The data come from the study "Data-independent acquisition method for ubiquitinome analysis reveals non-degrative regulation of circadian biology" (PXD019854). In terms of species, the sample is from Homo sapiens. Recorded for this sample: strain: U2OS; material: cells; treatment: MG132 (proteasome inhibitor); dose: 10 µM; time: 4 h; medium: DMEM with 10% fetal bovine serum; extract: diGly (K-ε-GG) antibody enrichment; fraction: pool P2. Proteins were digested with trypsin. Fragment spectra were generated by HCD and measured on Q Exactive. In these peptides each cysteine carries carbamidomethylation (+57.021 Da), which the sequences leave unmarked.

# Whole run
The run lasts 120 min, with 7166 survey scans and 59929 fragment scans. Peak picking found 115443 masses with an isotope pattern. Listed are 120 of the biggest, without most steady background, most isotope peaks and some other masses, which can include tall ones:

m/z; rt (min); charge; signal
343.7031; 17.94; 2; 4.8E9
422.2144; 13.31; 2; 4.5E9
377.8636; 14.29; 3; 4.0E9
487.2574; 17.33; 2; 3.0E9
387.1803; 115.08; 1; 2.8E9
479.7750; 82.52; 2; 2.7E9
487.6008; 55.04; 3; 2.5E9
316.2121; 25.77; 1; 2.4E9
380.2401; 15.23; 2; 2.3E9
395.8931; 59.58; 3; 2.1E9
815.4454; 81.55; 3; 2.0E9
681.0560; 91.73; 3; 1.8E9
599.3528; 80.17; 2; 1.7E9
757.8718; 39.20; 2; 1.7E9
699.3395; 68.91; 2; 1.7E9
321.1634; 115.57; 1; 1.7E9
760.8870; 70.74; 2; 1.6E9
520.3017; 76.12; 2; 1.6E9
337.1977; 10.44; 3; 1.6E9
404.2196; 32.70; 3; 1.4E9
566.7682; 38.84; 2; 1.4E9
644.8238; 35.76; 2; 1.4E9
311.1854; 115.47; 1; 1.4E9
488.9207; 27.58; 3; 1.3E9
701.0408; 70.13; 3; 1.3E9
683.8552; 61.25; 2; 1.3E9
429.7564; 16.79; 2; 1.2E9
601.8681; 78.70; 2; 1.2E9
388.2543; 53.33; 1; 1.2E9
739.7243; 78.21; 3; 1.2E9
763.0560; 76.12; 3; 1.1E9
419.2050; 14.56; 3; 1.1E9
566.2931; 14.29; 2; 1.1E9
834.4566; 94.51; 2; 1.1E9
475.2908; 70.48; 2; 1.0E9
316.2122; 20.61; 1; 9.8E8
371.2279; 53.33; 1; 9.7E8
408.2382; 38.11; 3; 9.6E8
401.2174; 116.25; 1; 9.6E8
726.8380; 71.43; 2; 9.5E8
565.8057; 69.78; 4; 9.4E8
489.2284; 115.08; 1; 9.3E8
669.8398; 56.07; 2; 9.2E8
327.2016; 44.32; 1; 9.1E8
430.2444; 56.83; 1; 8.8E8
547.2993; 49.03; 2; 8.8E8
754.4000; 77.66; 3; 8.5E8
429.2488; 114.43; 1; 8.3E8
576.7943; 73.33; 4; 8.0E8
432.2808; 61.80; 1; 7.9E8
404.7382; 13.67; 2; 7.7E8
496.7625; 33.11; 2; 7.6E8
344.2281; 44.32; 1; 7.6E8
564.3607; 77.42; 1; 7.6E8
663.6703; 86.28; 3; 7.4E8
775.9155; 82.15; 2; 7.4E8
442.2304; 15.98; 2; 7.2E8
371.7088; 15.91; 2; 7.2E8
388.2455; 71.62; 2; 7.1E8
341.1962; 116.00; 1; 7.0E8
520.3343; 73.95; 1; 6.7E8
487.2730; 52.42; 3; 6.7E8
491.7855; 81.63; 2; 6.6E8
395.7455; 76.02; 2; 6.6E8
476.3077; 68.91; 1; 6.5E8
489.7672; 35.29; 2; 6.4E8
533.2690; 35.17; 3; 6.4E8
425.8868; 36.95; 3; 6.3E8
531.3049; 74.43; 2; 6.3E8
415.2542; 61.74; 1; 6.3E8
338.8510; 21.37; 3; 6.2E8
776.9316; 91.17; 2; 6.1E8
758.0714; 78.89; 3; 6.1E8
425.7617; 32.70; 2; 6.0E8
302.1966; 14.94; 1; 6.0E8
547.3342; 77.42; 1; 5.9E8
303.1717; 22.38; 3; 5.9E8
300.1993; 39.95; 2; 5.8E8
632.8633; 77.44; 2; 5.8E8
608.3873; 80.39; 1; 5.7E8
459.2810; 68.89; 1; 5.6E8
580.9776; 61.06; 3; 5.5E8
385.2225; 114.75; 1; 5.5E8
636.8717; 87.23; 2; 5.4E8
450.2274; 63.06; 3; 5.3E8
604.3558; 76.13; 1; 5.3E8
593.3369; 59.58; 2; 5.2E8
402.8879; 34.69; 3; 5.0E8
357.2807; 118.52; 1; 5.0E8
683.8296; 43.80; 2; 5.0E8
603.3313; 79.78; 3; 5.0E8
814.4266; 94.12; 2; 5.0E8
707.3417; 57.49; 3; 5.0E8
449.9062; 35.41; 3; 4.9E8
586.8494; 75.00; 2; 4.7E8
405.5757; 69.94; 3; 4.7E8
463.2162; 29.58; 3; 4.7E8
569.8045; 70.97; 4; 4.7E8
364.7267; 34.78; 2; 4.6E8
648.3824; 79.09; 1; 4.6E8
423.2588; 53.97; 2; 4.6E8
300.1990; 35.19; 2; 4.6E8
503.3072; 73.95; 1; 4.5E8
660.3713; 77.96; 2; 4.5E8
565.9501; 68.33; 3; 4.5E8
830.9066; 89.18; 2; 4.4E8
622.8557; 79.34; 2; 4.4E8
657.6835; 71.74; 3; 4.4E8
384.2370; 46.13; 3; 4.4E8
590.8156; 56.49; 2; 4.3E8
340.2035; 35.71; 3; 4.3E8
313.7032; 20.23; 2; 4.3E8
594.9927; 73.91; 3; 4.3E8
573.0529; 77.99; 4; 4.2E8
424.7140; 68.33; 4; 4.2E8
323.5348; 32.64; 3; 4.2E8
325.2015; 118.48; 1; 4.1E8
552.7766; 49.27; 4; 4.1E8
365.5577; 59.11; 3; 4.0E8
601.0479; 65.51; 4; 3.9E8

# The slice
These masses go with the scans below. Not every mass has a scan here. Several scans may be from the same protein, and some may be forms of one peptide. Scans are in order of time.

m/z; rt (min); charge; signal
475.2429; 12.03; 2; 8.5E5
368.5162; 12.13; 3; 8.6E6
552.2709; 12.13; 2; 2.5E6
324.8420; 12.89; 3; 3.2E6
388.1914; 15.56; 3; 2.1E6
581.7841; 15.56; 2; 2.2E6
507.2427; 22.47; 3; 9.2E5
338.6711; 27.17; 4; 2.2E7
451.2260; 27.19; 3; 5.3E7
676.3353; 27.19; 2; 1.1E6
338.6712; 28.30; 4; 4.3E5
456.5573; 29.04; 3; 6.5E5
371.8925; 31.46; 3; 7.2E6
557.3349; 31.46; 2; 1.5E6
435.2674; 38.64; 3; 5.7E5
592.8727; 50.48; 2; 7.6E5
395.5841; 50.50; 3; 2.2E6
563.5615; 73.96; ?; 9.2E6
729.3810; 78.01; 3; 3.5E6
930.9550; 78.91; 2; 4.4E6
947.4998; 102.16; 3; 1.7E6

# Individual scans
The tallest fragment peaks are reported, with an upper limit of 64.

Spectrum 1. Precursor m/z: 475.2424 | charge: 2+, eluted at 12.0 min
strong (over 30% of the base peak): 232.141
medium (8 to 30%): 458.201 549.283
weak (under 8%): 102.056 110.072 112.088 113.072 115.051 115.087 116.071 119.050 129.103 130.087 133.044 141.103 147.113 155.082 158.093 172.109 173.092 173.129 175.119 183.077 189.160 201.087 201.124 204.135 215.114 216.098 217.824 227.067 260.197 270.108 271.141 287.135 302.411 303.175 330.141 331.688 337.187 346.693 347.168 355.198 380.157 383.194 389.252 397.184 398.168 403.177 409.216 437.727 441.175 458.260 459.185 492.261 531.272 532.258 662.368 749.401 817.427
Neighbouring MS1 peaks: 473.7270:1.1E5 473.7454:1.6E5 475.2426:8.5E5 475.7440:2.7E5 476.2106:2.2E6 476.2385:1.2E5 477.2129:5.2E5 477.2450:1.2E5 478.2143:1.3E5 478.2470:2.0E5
Proposed peptides:
1) EASLCK[GG]K (confidence 99%)
Interpreted peaks: 102.06 -> a1 | 129.10 -> y1-H2O | 130.09 -> y1-NH3 | 133.04 -> imm C(cam) | 147.11 -> y1 | 173.09 -> a2 | 183.08 -> b2-H2O | 201.09 -> b2 | 270.11 -> b3-H2O | 331.69 -> y4++ | 383.19 -> b4-H2O | 389.25 -> y2 | 531.27 -> y3-H2O | 532.26 -> y3-NH3 | 549.28 -> y3 | 662.37 -> y4 | 749.40 -> y5

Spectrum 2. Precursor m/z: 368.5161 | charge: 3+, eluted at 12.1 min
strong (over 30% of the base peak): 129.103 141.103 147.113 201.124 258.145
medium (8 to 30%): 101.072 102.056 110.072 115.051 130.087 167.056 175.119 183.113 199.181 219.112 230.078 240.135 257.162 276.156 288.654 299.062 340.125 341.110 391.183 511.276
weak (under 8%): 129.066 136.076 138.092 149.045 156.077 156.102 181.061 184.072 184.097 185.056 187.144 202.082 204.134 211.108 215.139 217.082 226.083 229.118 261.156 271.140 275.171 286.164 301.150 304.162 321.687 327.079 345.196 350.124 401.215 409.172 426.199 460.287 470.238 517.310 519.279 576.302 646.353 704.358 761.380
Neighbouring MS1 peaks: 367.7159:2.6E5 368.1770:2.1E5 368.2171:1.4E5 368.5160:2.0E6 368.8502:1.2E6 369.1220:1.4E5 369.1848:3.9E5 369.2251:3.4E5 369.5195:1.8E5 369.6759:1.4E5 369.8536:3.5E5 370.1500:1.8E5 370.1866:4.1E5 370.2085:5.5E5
Proposed peptides:
1) DLNDEK[GG]QK (confidence 99%)
Interpreted peaks: 101.07 -> imm Q | 102.06 -> imm E | 129.10 -> y1-H2O | 130.09 -> y1-NH3 | 138.09 -> y2++ | 147.11 -> y1 | 201.12 -> a2 | 211.11 -> b2-H2O | 229.12 -> b2 | 257.16 -> y2-H2O | 258.15 -> y2-NH3 | 275.17 -> y2 | 517.31 -> y3 | 646.35 -> y4 | 761.38 -> y5

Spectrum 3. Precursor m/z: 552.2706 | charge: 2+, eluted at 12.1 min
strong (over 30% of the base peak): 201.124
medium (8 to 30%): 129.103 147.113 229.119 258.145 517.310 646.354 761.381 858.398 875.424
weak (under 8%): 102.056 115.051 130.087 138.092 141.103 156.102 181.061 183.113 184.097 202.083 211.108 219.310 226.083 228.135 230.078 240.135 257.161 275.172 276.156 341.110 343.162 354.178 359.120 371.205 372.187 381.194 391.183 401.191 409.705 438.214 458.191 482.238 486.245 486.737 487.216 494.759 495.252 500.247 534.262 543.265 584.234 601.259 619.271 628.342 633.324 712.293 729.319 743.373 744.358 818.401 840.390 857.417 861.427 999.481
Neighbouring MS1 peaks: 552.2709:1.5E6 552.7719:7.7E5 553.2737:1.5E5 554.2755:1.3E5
The same neutral mass as scan 2, at another charge and at about the same time. Shared peaks include that scan's b2, y1, y2, y3, y4 and y5.
Proposed peptides:
1) DLNDEK[GG]QK (confidence 99%)
Interpreted peaks: 102.06 -> imm E | 129.10 -> y1-H2O | 130.09 -> y1-NH3 | 147.11 -> y1 | 201.12 -> a2 | 202.08 -> internal ND-CO | 211.11 -> b2-H2O | 228.14 -> internal LN | 229.12 -> b2 | 230.08 -> internal ND | 257.16 -> y2-H2O | 258.15 -> y2-NH3 | 275.17 -> y2 | 341.11 -> internal NDE-H2O | 343.16 -> b3 | 359.12 -> internal NDE | 371.21 -> internal K[GG]Q | 372.19 -> y5-H2O++ | 381.19 -> y5++ | 438.21 -> y6++ | 458.19 -> b4 | 482.24 -> internal EK[GG]Q-H2O | 486.25 -> y7-NH3++ | 487.22 -> internal DEK[GG] | 494.76 -> y7++ | 500.25 -> internal EK[GG]Q | 517.31 -> y3 | 543.27 -> p-H2O++ | 601.26 -> internal NDEK[GG] | 628.34 -> y4-H2O | 646.35 -> y4 | 743.37 -> y5-H2O | 744.36 -> y5-NH3 | 761.38 -> y5 | 857.42 -> y6-H2O | 858.40 -> y6-NH3 | 875.42 -> y6

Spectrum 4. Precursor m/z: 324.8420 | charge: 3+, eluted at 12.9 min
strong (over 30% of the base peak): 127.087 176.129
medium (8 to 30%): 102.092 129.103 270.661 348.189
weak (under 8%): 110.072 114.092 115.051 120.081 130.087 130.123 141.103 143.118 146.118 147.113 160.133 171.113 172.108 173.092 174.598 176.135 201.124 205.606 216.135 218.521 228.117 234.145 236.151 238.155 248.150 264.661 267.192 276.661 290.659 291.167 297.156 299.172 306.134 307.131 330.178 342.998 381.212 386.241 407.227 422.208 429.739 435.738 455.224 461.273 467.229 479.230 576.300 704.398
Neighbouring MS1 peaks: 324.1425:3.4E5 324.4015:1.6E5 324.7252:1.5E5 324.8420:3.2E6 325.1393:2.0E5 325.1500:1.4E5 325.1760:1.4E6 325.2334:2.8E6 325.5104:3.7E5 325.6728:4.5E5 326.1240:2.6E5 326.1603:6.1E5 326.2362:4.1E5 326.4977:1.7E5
Proposed peptides: unknown

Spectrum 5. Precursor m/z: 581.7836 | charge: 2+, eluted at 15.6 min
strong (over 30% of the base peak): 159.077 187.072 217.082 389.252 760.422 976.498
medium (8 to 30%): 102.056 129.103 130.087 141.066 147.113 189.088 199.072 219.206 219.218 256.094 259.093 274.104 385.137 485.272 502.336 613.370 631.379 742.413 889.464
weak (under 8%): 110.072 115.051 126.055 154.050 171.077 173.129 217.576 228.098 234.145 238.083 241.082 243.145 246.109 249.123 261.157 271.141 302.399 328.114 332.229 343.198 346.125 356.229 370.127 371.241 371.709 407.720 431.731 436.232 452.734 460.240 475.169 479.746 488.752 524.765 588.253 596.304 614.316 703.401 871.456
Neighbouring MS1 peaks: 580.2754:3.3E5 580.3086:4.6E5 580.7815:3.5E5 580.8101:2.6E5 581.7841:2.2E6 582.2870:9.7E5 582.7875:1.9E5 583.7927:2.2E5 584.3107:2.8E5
Proposed peptides:
1) DASEEELK[GG]K (confidence 98%)
Interpreted peaks: 102.06 -> imm E | 129.10 -> y1-H2O | 130.09 -> y1-NH3 | 147.11 -> y1 | 159.08 -> a2 | 187.07 -> b2 | 189.09 -> internal SE-CO | 199.07 -> internal SE-H2O | 217.08 -> internal SE | 241.08 -> internal EE-H2O | 246.11 -> a3 | 256.09 -> b3-H2O | 259.09 -> internal EE | 274.10 -> b3 | 328.11 -> internal SEE-H2O | 346.13 -> internal SEE | 356.23 -> internal LK[GG] | 371.24 -> y2-H2O | 371.71 -> y5-H2O++ | 385.14 -> b4-H2O | 389.25 -> y2 | 436.23 -> y6-H2O++ | 475.17 -> internal SEEE | 479.75 -> y7-H2O++ | 485.27 -> internal ELK[GG] | 488.75 -> y7++ | 502.34 -> y3 | 613.37 -> y4-H2O | 614.32 -> internal EELK[GG] | 631.38 -> y4 | 742.41 -> y5-H2O | 760.42 -> y5 | 871.46 -> y6-H2O | 889.46 -> y6 | 976.50 -> y7

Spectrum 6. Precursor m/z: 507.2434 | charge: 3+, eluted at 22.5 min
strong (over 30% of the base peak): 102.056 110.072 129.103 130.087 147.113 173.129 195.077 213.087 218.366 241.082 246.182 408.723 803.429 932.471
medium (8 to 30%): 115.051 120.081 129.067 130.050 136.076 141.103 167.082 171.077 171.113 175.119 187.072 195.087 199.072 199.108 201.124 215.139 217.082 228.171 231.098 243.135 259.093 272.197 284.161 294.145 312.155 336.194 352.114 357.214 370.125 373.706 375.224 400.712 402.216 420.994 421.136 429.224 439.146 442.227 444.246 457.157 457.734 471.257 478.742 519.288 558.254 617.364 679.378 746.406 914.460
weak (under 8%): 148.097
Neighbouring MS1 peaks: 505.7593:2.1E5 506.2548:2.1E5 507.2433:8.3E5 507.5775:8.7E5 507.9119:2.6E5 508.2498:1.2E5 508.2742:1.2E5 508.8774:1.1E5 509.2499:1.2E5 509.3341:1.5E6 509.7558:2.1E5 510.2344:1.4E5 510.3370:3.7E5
Proposed peptides:
1) EEESIEGEK[GG]EVK (confidence 99%)
Interpreted peaks: 102.06 -> a1 | 129.10 -> y1-H2O | 130.09 -> y1-NH3 | 147.11 -> y1 | 173.13 -> internal SI-CO | 187.07 -> internal EG | 199.07 -> internal ES-H2O | 201.12 -> internal SI | 215.14 -> internal IE-CO | 217.08 -> internal ES | 228.17 -> y2-H2O | 231.10 -> a2 | 241.08 -> b2-H2O | 243.14 -> internal IE | 246.18 -> y2 | 259.09 -> b2 | 357.21 -> y3-H2O | 370.13 -> b3-H2O | 373.71 -> y5++ | 375.22 -> y3 | 402.22 -> y6++ | 457.16 -> b4-H2O | 457.73 -> y7-H2O++ | 471.26 -> internal K[GG]EV | 558.25 -> internal EGEK[GG] | 617.36 -> y4 | 746.41 -> y5 | 803.43 -> y6 | 914.46 -> y7-H2O | 932.47 -> y7

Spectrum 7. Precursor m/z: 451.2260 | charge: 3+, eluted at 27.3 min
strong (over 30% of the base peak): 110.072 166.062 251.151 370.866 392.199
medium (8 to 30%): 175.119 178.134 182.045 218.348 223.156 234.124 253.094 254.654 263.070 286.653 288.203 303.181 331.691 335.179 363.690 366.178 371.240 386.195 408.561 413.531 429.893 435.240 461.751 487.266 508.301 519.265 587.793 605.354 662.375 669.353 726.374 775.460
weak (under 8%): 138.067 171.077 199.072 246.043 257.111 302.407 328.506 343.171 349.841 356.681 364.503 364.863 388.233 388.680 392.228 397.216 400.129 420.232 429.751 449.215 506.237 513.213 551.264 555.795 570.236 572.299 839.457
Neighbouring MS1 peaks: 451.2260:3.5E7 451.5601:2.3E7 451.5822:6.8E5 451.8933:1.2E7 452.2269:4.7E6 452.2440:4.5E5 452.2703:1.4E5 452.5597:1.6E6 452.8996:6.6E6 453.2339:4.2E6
Proposed peptides:
1) LHDM[Oxidation]LGPHM[Oxidation]LR (confidence 99%)
Interpreted peaks: 110.07 -> imm H | 175.12 -> y1 | 223.16 -> a2 | 251.15 -> b2 | 254.65 -> y4-CH4SO++ | 257.11 -> b4++ | 286.65 -> y4++ | 288.20 -> y2 | 303.18 -> y5-CH4SO++ | 331.69 -> y6-CH4SO++ | 335.18 -> y5++ | 363.69 -> y6++ | 366.18 -> b3 | 371.24 -> y3-CH4SO | 388.23 -> y7-CH4SO++ | 400.13 -> internal HDM[Oxidation] | 413.53 -> y10+++ | 420.23 -> y7++ | 429.89 -> p-CH4SO+++ | 435.24 -> y3 | 449.22 -> b4-CH4SO | 508.30 -> y4-CH4SO | 513.21 -> b4 | 519.27 -> y9-CH4SO++ | 551.26 -> y9++ | 572.30 -> y4 | 605.35 -> y5-CH4SO | 662.38 -> y6-CH4SO | 669.35 -> y5 | 726.37 -> y6 | 775.46 -> y7-CH4SO | 839.46 -> y7

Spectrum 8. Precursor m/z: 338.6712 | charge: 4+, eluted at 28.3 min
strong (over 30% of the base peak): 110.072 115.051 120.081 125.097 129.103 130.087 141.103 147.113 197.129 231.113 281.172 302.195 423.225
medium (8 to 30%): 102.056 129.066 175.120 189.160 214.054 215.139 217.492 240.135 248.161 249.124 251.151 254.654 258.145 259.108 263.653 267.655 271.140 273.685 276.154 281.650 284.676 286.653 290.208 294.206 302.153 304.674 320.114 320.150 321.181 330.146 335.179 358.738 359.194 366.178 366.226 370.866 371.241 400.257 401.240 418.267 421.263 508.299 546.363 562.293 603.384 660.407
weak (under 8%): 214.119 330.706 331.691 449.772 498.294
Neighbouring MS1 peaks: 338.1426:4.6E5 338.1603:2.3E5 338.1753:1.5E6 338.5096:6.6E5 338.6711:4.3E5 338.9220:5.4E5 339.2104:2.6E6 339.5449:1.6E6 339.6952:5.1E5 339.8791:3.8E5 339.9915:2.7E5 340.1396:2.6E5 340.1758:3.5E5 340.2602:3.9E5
The same neutral mass as scan 7, in a different charge state. Shared peaks include that scan's b2, b3, y1, y4++ and y5++.
Proposed peptides:
1) LHDM[Oxidation]LGPHM[Oxidation]LR (confidence 90%)
Interpreted peaks: 110.07 -> imm H | 175.12 -> y1 | 251.15 -> b2 | 254.65 -> y4-CH4SO++ | 286.65 -> y4++ | 335.18 -> y5++ | 366.18 -> b3 | 371.24 -> y3-CH4SO | 508.30 -> y4-CH4SO

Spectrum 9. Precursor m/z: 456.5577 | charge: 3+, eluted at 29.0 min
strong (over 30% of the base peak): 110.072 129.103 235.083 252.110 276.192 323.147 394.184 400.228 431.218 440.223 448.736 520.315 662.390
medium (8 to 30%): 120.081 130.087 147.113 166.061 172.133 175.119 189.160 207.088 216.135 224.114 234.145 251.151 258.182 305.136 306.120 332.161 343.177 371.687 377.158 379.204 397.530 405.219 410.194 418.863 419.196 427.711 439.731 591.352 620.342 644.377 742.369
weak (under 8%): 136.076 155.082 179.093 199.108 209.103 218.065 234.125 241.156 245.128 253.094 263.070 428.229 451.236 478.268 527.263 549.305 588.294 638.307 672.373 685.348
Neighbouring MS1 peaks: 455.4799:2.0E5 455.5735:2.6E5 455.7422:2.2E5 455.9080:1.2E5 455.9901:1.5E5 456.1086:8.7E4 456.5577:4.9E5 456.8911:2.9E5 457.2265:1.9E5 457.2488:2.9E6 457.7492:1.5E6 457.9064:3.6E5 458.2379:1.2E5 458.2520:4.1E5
Proposed peptides:
1) LHDM[Oxidation]LGPHM[Dioxidation]LR (confidence 40%)
Interpreted peaks: 110.07 -> imm H | 175.12 -> y1 | 251.15 -> b2 | 343.18 -> y5++ | 371.69 -> y6++ | 418.86 -> y10+++ | 419.20 -> y10+++ isotope | 428.23 -> y7++ | 451.24 -> y3 | 588.29 -> y4 | 685.35 -> y5 | 742.37 -> y6

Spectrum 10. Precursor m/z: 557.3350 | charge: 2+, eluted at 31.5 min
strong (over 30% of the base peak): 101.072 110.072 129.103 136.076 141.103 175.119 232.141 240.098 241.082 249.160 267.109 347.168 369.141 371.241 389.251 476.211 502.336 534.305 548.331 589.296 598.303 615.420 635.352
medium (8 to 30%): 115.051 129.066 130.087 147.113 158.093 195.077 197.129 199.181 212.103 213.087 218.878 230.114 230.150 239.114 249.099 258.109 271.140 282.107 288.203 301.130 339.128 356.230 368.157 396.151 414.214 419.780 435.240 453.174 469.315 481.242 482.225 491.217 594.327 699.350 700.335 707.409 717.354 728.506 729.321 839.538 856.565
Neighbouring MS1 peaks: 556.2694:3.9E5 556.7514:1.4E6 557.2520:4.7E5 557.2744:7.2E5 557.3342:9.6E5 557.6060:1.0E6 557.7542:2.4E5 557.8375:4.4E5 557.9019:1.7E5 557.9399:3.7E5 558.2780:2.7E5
Proposed peptides:
1) QEQLLLK[GG]K (confidence 99%)
Interpreted peaks: 101.07 -> a1 | 129.10 -> y1-H2O | 130.09 -> y1-NH3 | 147.11 -> y1 | 230.11 -> a2 | 240.10 -> b2-H2O | 241.08 -> b2-NH3 | 258.11 -> b2 | 368.16 -> b3-H2O | 369.14 -> b3-NH3 | 371.24 -> y2-H2O | 389.25 -> y2 | 469.32 -> internal LLK[GG] | 481.24 -> b4-H2O | 482.23 -> b4-NH3 | 502.34 -> y3 | 548.33 -> p-H2O++ | 594.33 -> b5-H2O | 615.42 -> y4 | 707.41 -> b6-H2O | 728.51 -> y5 | 839.54 -> y6-NH3 | 856.57 -> y6

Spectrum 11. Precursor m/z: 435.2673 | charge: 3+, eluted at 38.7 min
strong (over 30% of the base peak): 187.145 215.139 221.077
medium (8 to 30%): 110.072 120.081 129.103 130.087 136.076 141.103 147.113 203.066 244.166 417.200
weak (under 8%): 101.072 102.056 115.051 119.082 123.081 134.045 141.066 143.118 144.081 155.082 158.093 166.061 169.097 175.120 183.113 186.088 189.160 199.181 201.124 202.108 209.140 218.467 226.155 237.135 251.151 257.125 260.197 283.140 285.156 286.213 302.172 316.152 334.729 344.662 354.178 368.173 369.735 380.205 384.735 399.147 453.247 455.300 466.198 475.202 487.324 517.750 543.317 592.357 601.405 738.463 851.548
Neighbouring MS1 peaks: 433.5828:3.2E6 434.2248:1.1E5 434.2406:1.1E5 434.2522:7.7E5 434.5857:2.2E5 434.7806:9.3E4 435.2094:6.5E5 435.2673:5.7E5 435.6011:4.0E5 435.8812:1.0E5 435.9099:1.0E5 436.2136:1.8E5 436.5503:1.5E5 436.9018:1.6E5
Proposed peptides:
1) PANAVLHK[GG]VLK (confidence 95%)
Interpreted peaks: 110.07 -> imm H | 129.10 -> y1-H2O | 130.09 -> y1-NH3 | 141.10 -> a2 | 147.11 -> y1 | 169.10 -> b2 | 260.20 -> y2 | 283.14 -> b3 | 354.18 -> b4 | 369.74 -> y5++ | 453.25 -> b5 | 601.41 -> y4 | 738.46 -> y5 | 851.55 -> y6

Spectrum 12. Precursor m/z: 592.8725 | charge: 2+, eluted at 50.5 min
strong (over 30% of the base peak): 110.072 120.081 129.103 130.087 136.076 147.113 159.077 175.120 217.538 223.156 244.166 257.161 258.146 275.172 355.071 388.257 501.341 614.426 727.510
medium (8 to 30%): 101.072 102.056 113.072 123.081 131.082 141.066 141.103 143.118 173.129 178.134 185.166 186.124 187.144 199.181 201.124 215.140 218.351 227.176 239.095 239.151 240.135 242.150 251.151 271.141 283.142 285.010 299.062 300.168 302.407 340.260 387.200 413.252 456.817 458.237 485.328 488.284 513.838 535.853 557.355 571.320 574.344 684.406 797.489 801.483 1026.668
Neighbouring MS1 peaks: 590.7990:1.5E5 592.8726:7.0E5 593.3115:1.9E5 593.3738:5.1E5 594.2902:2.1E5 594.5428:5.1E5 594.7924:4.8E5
Proposed peptides:
1) ASGK[GG]LLLLQK (confidence 99%)
Interpreted peaks: 101.07 -> imm Q | 129.10 -> y1-H2O | 130.09 -> y1-NH3 | 131.08 -> a2 | 141.07 -> b2-H2O | 147.11 -> y1 | 159.08 -> b2 | 257.16 -> y2-H2O | 258.15 -> y2-NH3 | 275.17 -> y2 | 340.26 -> internal LLL | 387.20 -> internal SGK[GG] | 388.26 -> y3 | 413.25 -> internal GK[GG]L | 458.24 -> b4 | 485.33 -> y7++ | 501.34 -> y4 | 513.84 -> y8++ | 557.36 -> y9++ | 571.32 -> b5 | 614.43 -> y5 | 684.41 -> b6 | 727.51 -> y6 | 797.49 -> b7 | 1026.67 -> y8

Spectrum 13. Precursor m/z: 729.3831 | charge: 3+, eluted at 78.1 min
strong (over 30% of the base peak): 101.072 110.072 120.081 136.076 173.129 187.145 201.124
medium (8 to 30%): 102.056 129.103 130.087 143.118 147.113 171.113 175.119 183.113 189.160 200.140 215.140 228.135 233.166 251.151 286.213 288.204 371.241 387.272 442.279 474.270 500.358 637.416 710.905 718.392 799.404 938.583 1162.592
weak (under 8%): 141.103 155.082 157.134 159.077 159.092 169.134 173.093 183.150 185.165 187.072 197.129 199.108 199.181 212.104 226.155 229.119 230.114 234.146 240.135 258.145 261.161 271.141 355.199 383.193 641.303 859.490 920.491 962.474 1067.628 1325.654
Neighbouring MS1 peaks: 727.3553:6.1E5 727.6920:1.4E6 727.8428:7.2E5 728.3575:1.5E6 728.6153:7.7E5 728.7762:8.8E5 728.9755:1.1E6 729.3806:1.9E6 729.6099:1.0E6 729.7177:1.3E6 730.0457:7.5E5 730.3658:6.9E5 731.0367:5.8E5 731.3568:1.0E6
Proposed peptides:
1) TVQTAVFLYSLYK[GG]EGHSK with an M+1 precursor (confidence 85%)
Interpreted peaks: 101.07 -> imm Q | 102.06 -> imm E | 110.07 -> imm H | 120.08 -> imm F | 129.10 -> y1-H2O | 130.09 -> y1-NH3 | 136.08 -> imm Y | 147.11 -> y1 | 173.13 -> a2 | 183.11 -> b2-H2O | 201.12 -> b2 | 234.15 -> y2 | 799.40 -> y6 | 962.47 -> y7 | 1162.59 -> y9 | 1325.65 -> y10

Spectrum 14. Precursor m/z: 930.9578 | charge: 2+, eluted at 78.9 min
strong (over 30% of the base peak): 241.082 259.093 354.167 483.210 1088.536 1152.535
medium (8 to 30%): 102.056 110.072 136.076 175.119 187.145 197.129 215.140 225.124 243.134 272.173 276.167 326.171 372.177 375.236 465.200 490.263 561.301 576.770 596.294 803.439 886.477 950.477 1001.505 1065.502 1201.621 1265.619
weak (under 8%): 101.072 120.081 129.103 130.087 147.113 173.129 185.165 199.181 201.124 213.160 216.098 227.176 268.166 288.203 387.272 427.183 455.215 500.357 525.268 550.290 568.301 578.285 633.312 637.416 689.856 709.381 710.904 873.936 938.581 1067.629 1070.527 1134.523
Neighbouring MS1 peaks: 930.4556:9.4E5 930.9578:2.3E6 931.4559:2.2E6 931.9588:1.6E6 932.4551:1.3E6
Proposed peptides:
1) [Gln->pyro-Glu]-QLEELLSDM[Oxidation]K[GG]ADVTR (confidence 99%)
Interpreted peaks: 101.07 -> imm Q | 102.06 -> imm E | 173.13 -> internal LS-CO | 175.12 -> y1 | 197.13 -> a2 | 199.18 -> internal LL-CO | 201.12 -> internal LS | 215.14 -> internal LE-CO | 225.12 -> b2 | 227.18 -> internal LL | 241.08 -> internal EE-H2O | 243.13 -> internal LE | 259.09 -> internal EE | 276.17 -> y2 | 326.17 -> a3 | 354.17 -> b3 | 372.18 -> internal LEE | 375.24 -> y3 | 455.22 -> a4 | 465.20 -> b4-H2O | 483.21 -> b4 | 490.26 -> y4 | 561.30 -> y5 | 568.30 -> a5 | 576.77 -> y9++ | 578.29 -> b5-H2O | 596.29 -> b5 | 633.31 -> y10++ | 689.86 -> y11++ | 709.38 -> b6 | 803.44 -> y6 | 886.48 -> y7-CH4SO | 950.48 -> y7 | 1001.51 -> y8-CH4SO | 1065.50 -> y8 | 1088.54 -> y9-CH4SO | 1134.52 -> y9-H2O | 1152.54 -> y9 | 1201.62 -> y10-CH4SO | 1265.62 -> y10

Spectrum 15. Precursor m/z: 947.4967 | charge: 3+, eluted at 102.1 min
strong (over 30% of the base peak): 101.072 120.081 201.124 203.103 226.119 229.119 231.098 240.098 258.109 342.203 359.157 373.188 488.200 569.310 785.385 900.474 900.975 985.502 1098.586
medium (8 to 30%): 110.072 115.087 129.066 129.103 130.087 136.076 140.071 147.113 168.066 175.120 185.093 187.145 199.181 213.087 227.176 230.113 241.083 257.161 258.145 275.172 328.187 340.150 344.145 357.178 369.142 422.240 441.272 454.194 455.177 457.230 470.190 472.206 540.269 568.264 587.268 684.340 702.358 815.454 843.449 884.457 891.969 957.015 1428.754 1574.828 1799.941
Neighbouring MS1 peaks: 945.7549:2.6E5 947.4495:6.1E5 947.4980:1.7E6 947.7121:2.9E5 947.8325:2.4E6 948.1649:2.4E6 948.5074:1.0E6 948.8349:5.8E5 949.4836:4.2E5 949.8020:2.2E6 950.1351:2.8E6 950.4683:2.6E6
Proposed peptides:
1) TEQEVDIILPQFSK[GG]LTVTDFFQK (confidence 99%)
Interpreted peaks: 101.07 -> imm Q | 120.08 -> imm F | 129.10 -> y1-H2O | 130.09 -> y1-NH3 | 147.11 -> y1 | 199.18 -> internal II-CO | 201.12 -> internal TV | 203.10 -> a2 | 213.09 -> b2-H2O | 226.12 -> internal PQ | 227.18 -> internal II | 229.12 -> internal EV | 230.11 -> internal EQ-CO | 231.10 -> b2 | 240.10 -> internal EQ-H2O | 257.16 -> y2-H2O | 258.11 -> internal EQ | 258.15 -> y2-NH3 | 275.17 -> y2 | 328.19 -> internal VDI | 342.20 -> internal DII | 344.15 -> internal EVD | 357.18 -> internal QEV | 359.16 -> b3 | 373.19 -> internal PQF | 422.24 -> y3 | 441.27 -> internal VDII | 457.23 -> internal EVDI | 470.19 -> b4-H2O | 472.21 -> internal QEVD | 488.20 -> b4 | 569.31 -> y4 | 587.27 -> b5 | 684.34 -> y5 | 702.36 -> internal PQFSK[GG] | 785.39 -> y6 | 884.46 -> y7 | 900.47 -> y14++ | 900.98 -> y14++ isotope | 957.02 -> y15++ | 985.50 -> y8 | 1098.59 -> y9 | 1574.83 -> y12 | 1799.94 -> y14

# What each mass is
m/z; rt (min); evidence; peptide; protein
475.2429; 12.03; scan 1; EASLCK[GG]K; RHPN2 (or a close relative)
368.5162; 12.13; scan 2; DLNDEK[GG]QK; CHD4
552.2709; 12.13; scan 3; DLNDEK[GG]QK; CHD4
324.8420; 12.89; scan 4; not assigned; -
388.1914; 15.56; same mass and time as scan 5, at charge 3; DASEEELK[GG]K; DNAJC21
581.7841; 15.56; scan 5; DASEEELK[GG]K; DNAJC21
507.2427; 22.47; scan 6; EEESIEGEK[GG]EVK; CHD4
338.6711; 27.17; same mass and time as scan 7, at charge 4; LHDM[Oxidation]LGPHM[Oxidation]LR; CHD4
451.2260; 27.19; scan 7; LHDM[Oxidation]LGPHM[Oxidation]LR; CHD4
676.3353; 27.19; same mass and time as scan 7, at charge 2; LHDM[Oxidation]LGPHM[Oxidation]LR; CHD4
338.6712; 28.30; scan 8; LHDM[Oxidation]LGPHM[Oxidation]LR; CHD4
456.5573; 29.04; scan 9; LHDM[Oxidation]LGPHM[Dioxidation]LR (only a guess); CHD4, if the peptide is right
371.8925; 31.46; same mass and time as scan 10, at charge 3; QEQLLLK[GG]K; STAT1
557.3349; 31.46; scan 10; QEQLLLK[GG]K; STAT1
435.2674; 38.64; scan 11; PANAVLHK[GG]VLK; CHD4
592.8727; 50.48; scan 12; ASGK[GG]LLLLQK; CHD4
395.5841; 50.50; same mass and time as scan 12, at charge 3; ASGK[GG]LLLLQK; CHD4
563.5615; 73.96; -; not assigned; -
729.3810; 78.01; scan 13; TVQTAVFLYSLYK[GG]EGHSK with an M+1 precursor; CHD4
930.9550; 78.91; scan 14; [Gln->pyro-Glu]-QLEELLSDM[Oxidation]K[GG]ADVTR; CHD4 (or a close relative)
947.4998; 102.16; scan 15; TEQEVDIILPQFSK[GG]LTVTDFFQK; RHPN2

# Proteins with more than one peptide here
- Scans 1 and 15: 2 peptides of Rhophilin-2 (RHPN2, Q8IUC4). These scans cover residues 426-432 and 476-498 of its 686 residues. 1 of the peptides could also come from a close relative.
- Scans 2, 3, 6, 7, 8, 11, 12, 13 and 14: 7 peptides of Chromodomain-helicase-DNA-binding protein 4 (CHD4, Q14839). These scans cover residues 758-775, 946-956, 1048-1057, 1573-1584, 1682-1689 and 1845-1870 of its 1912 residues. 1 of the peptides could also come from a close relative. Scan 9 may belong here too.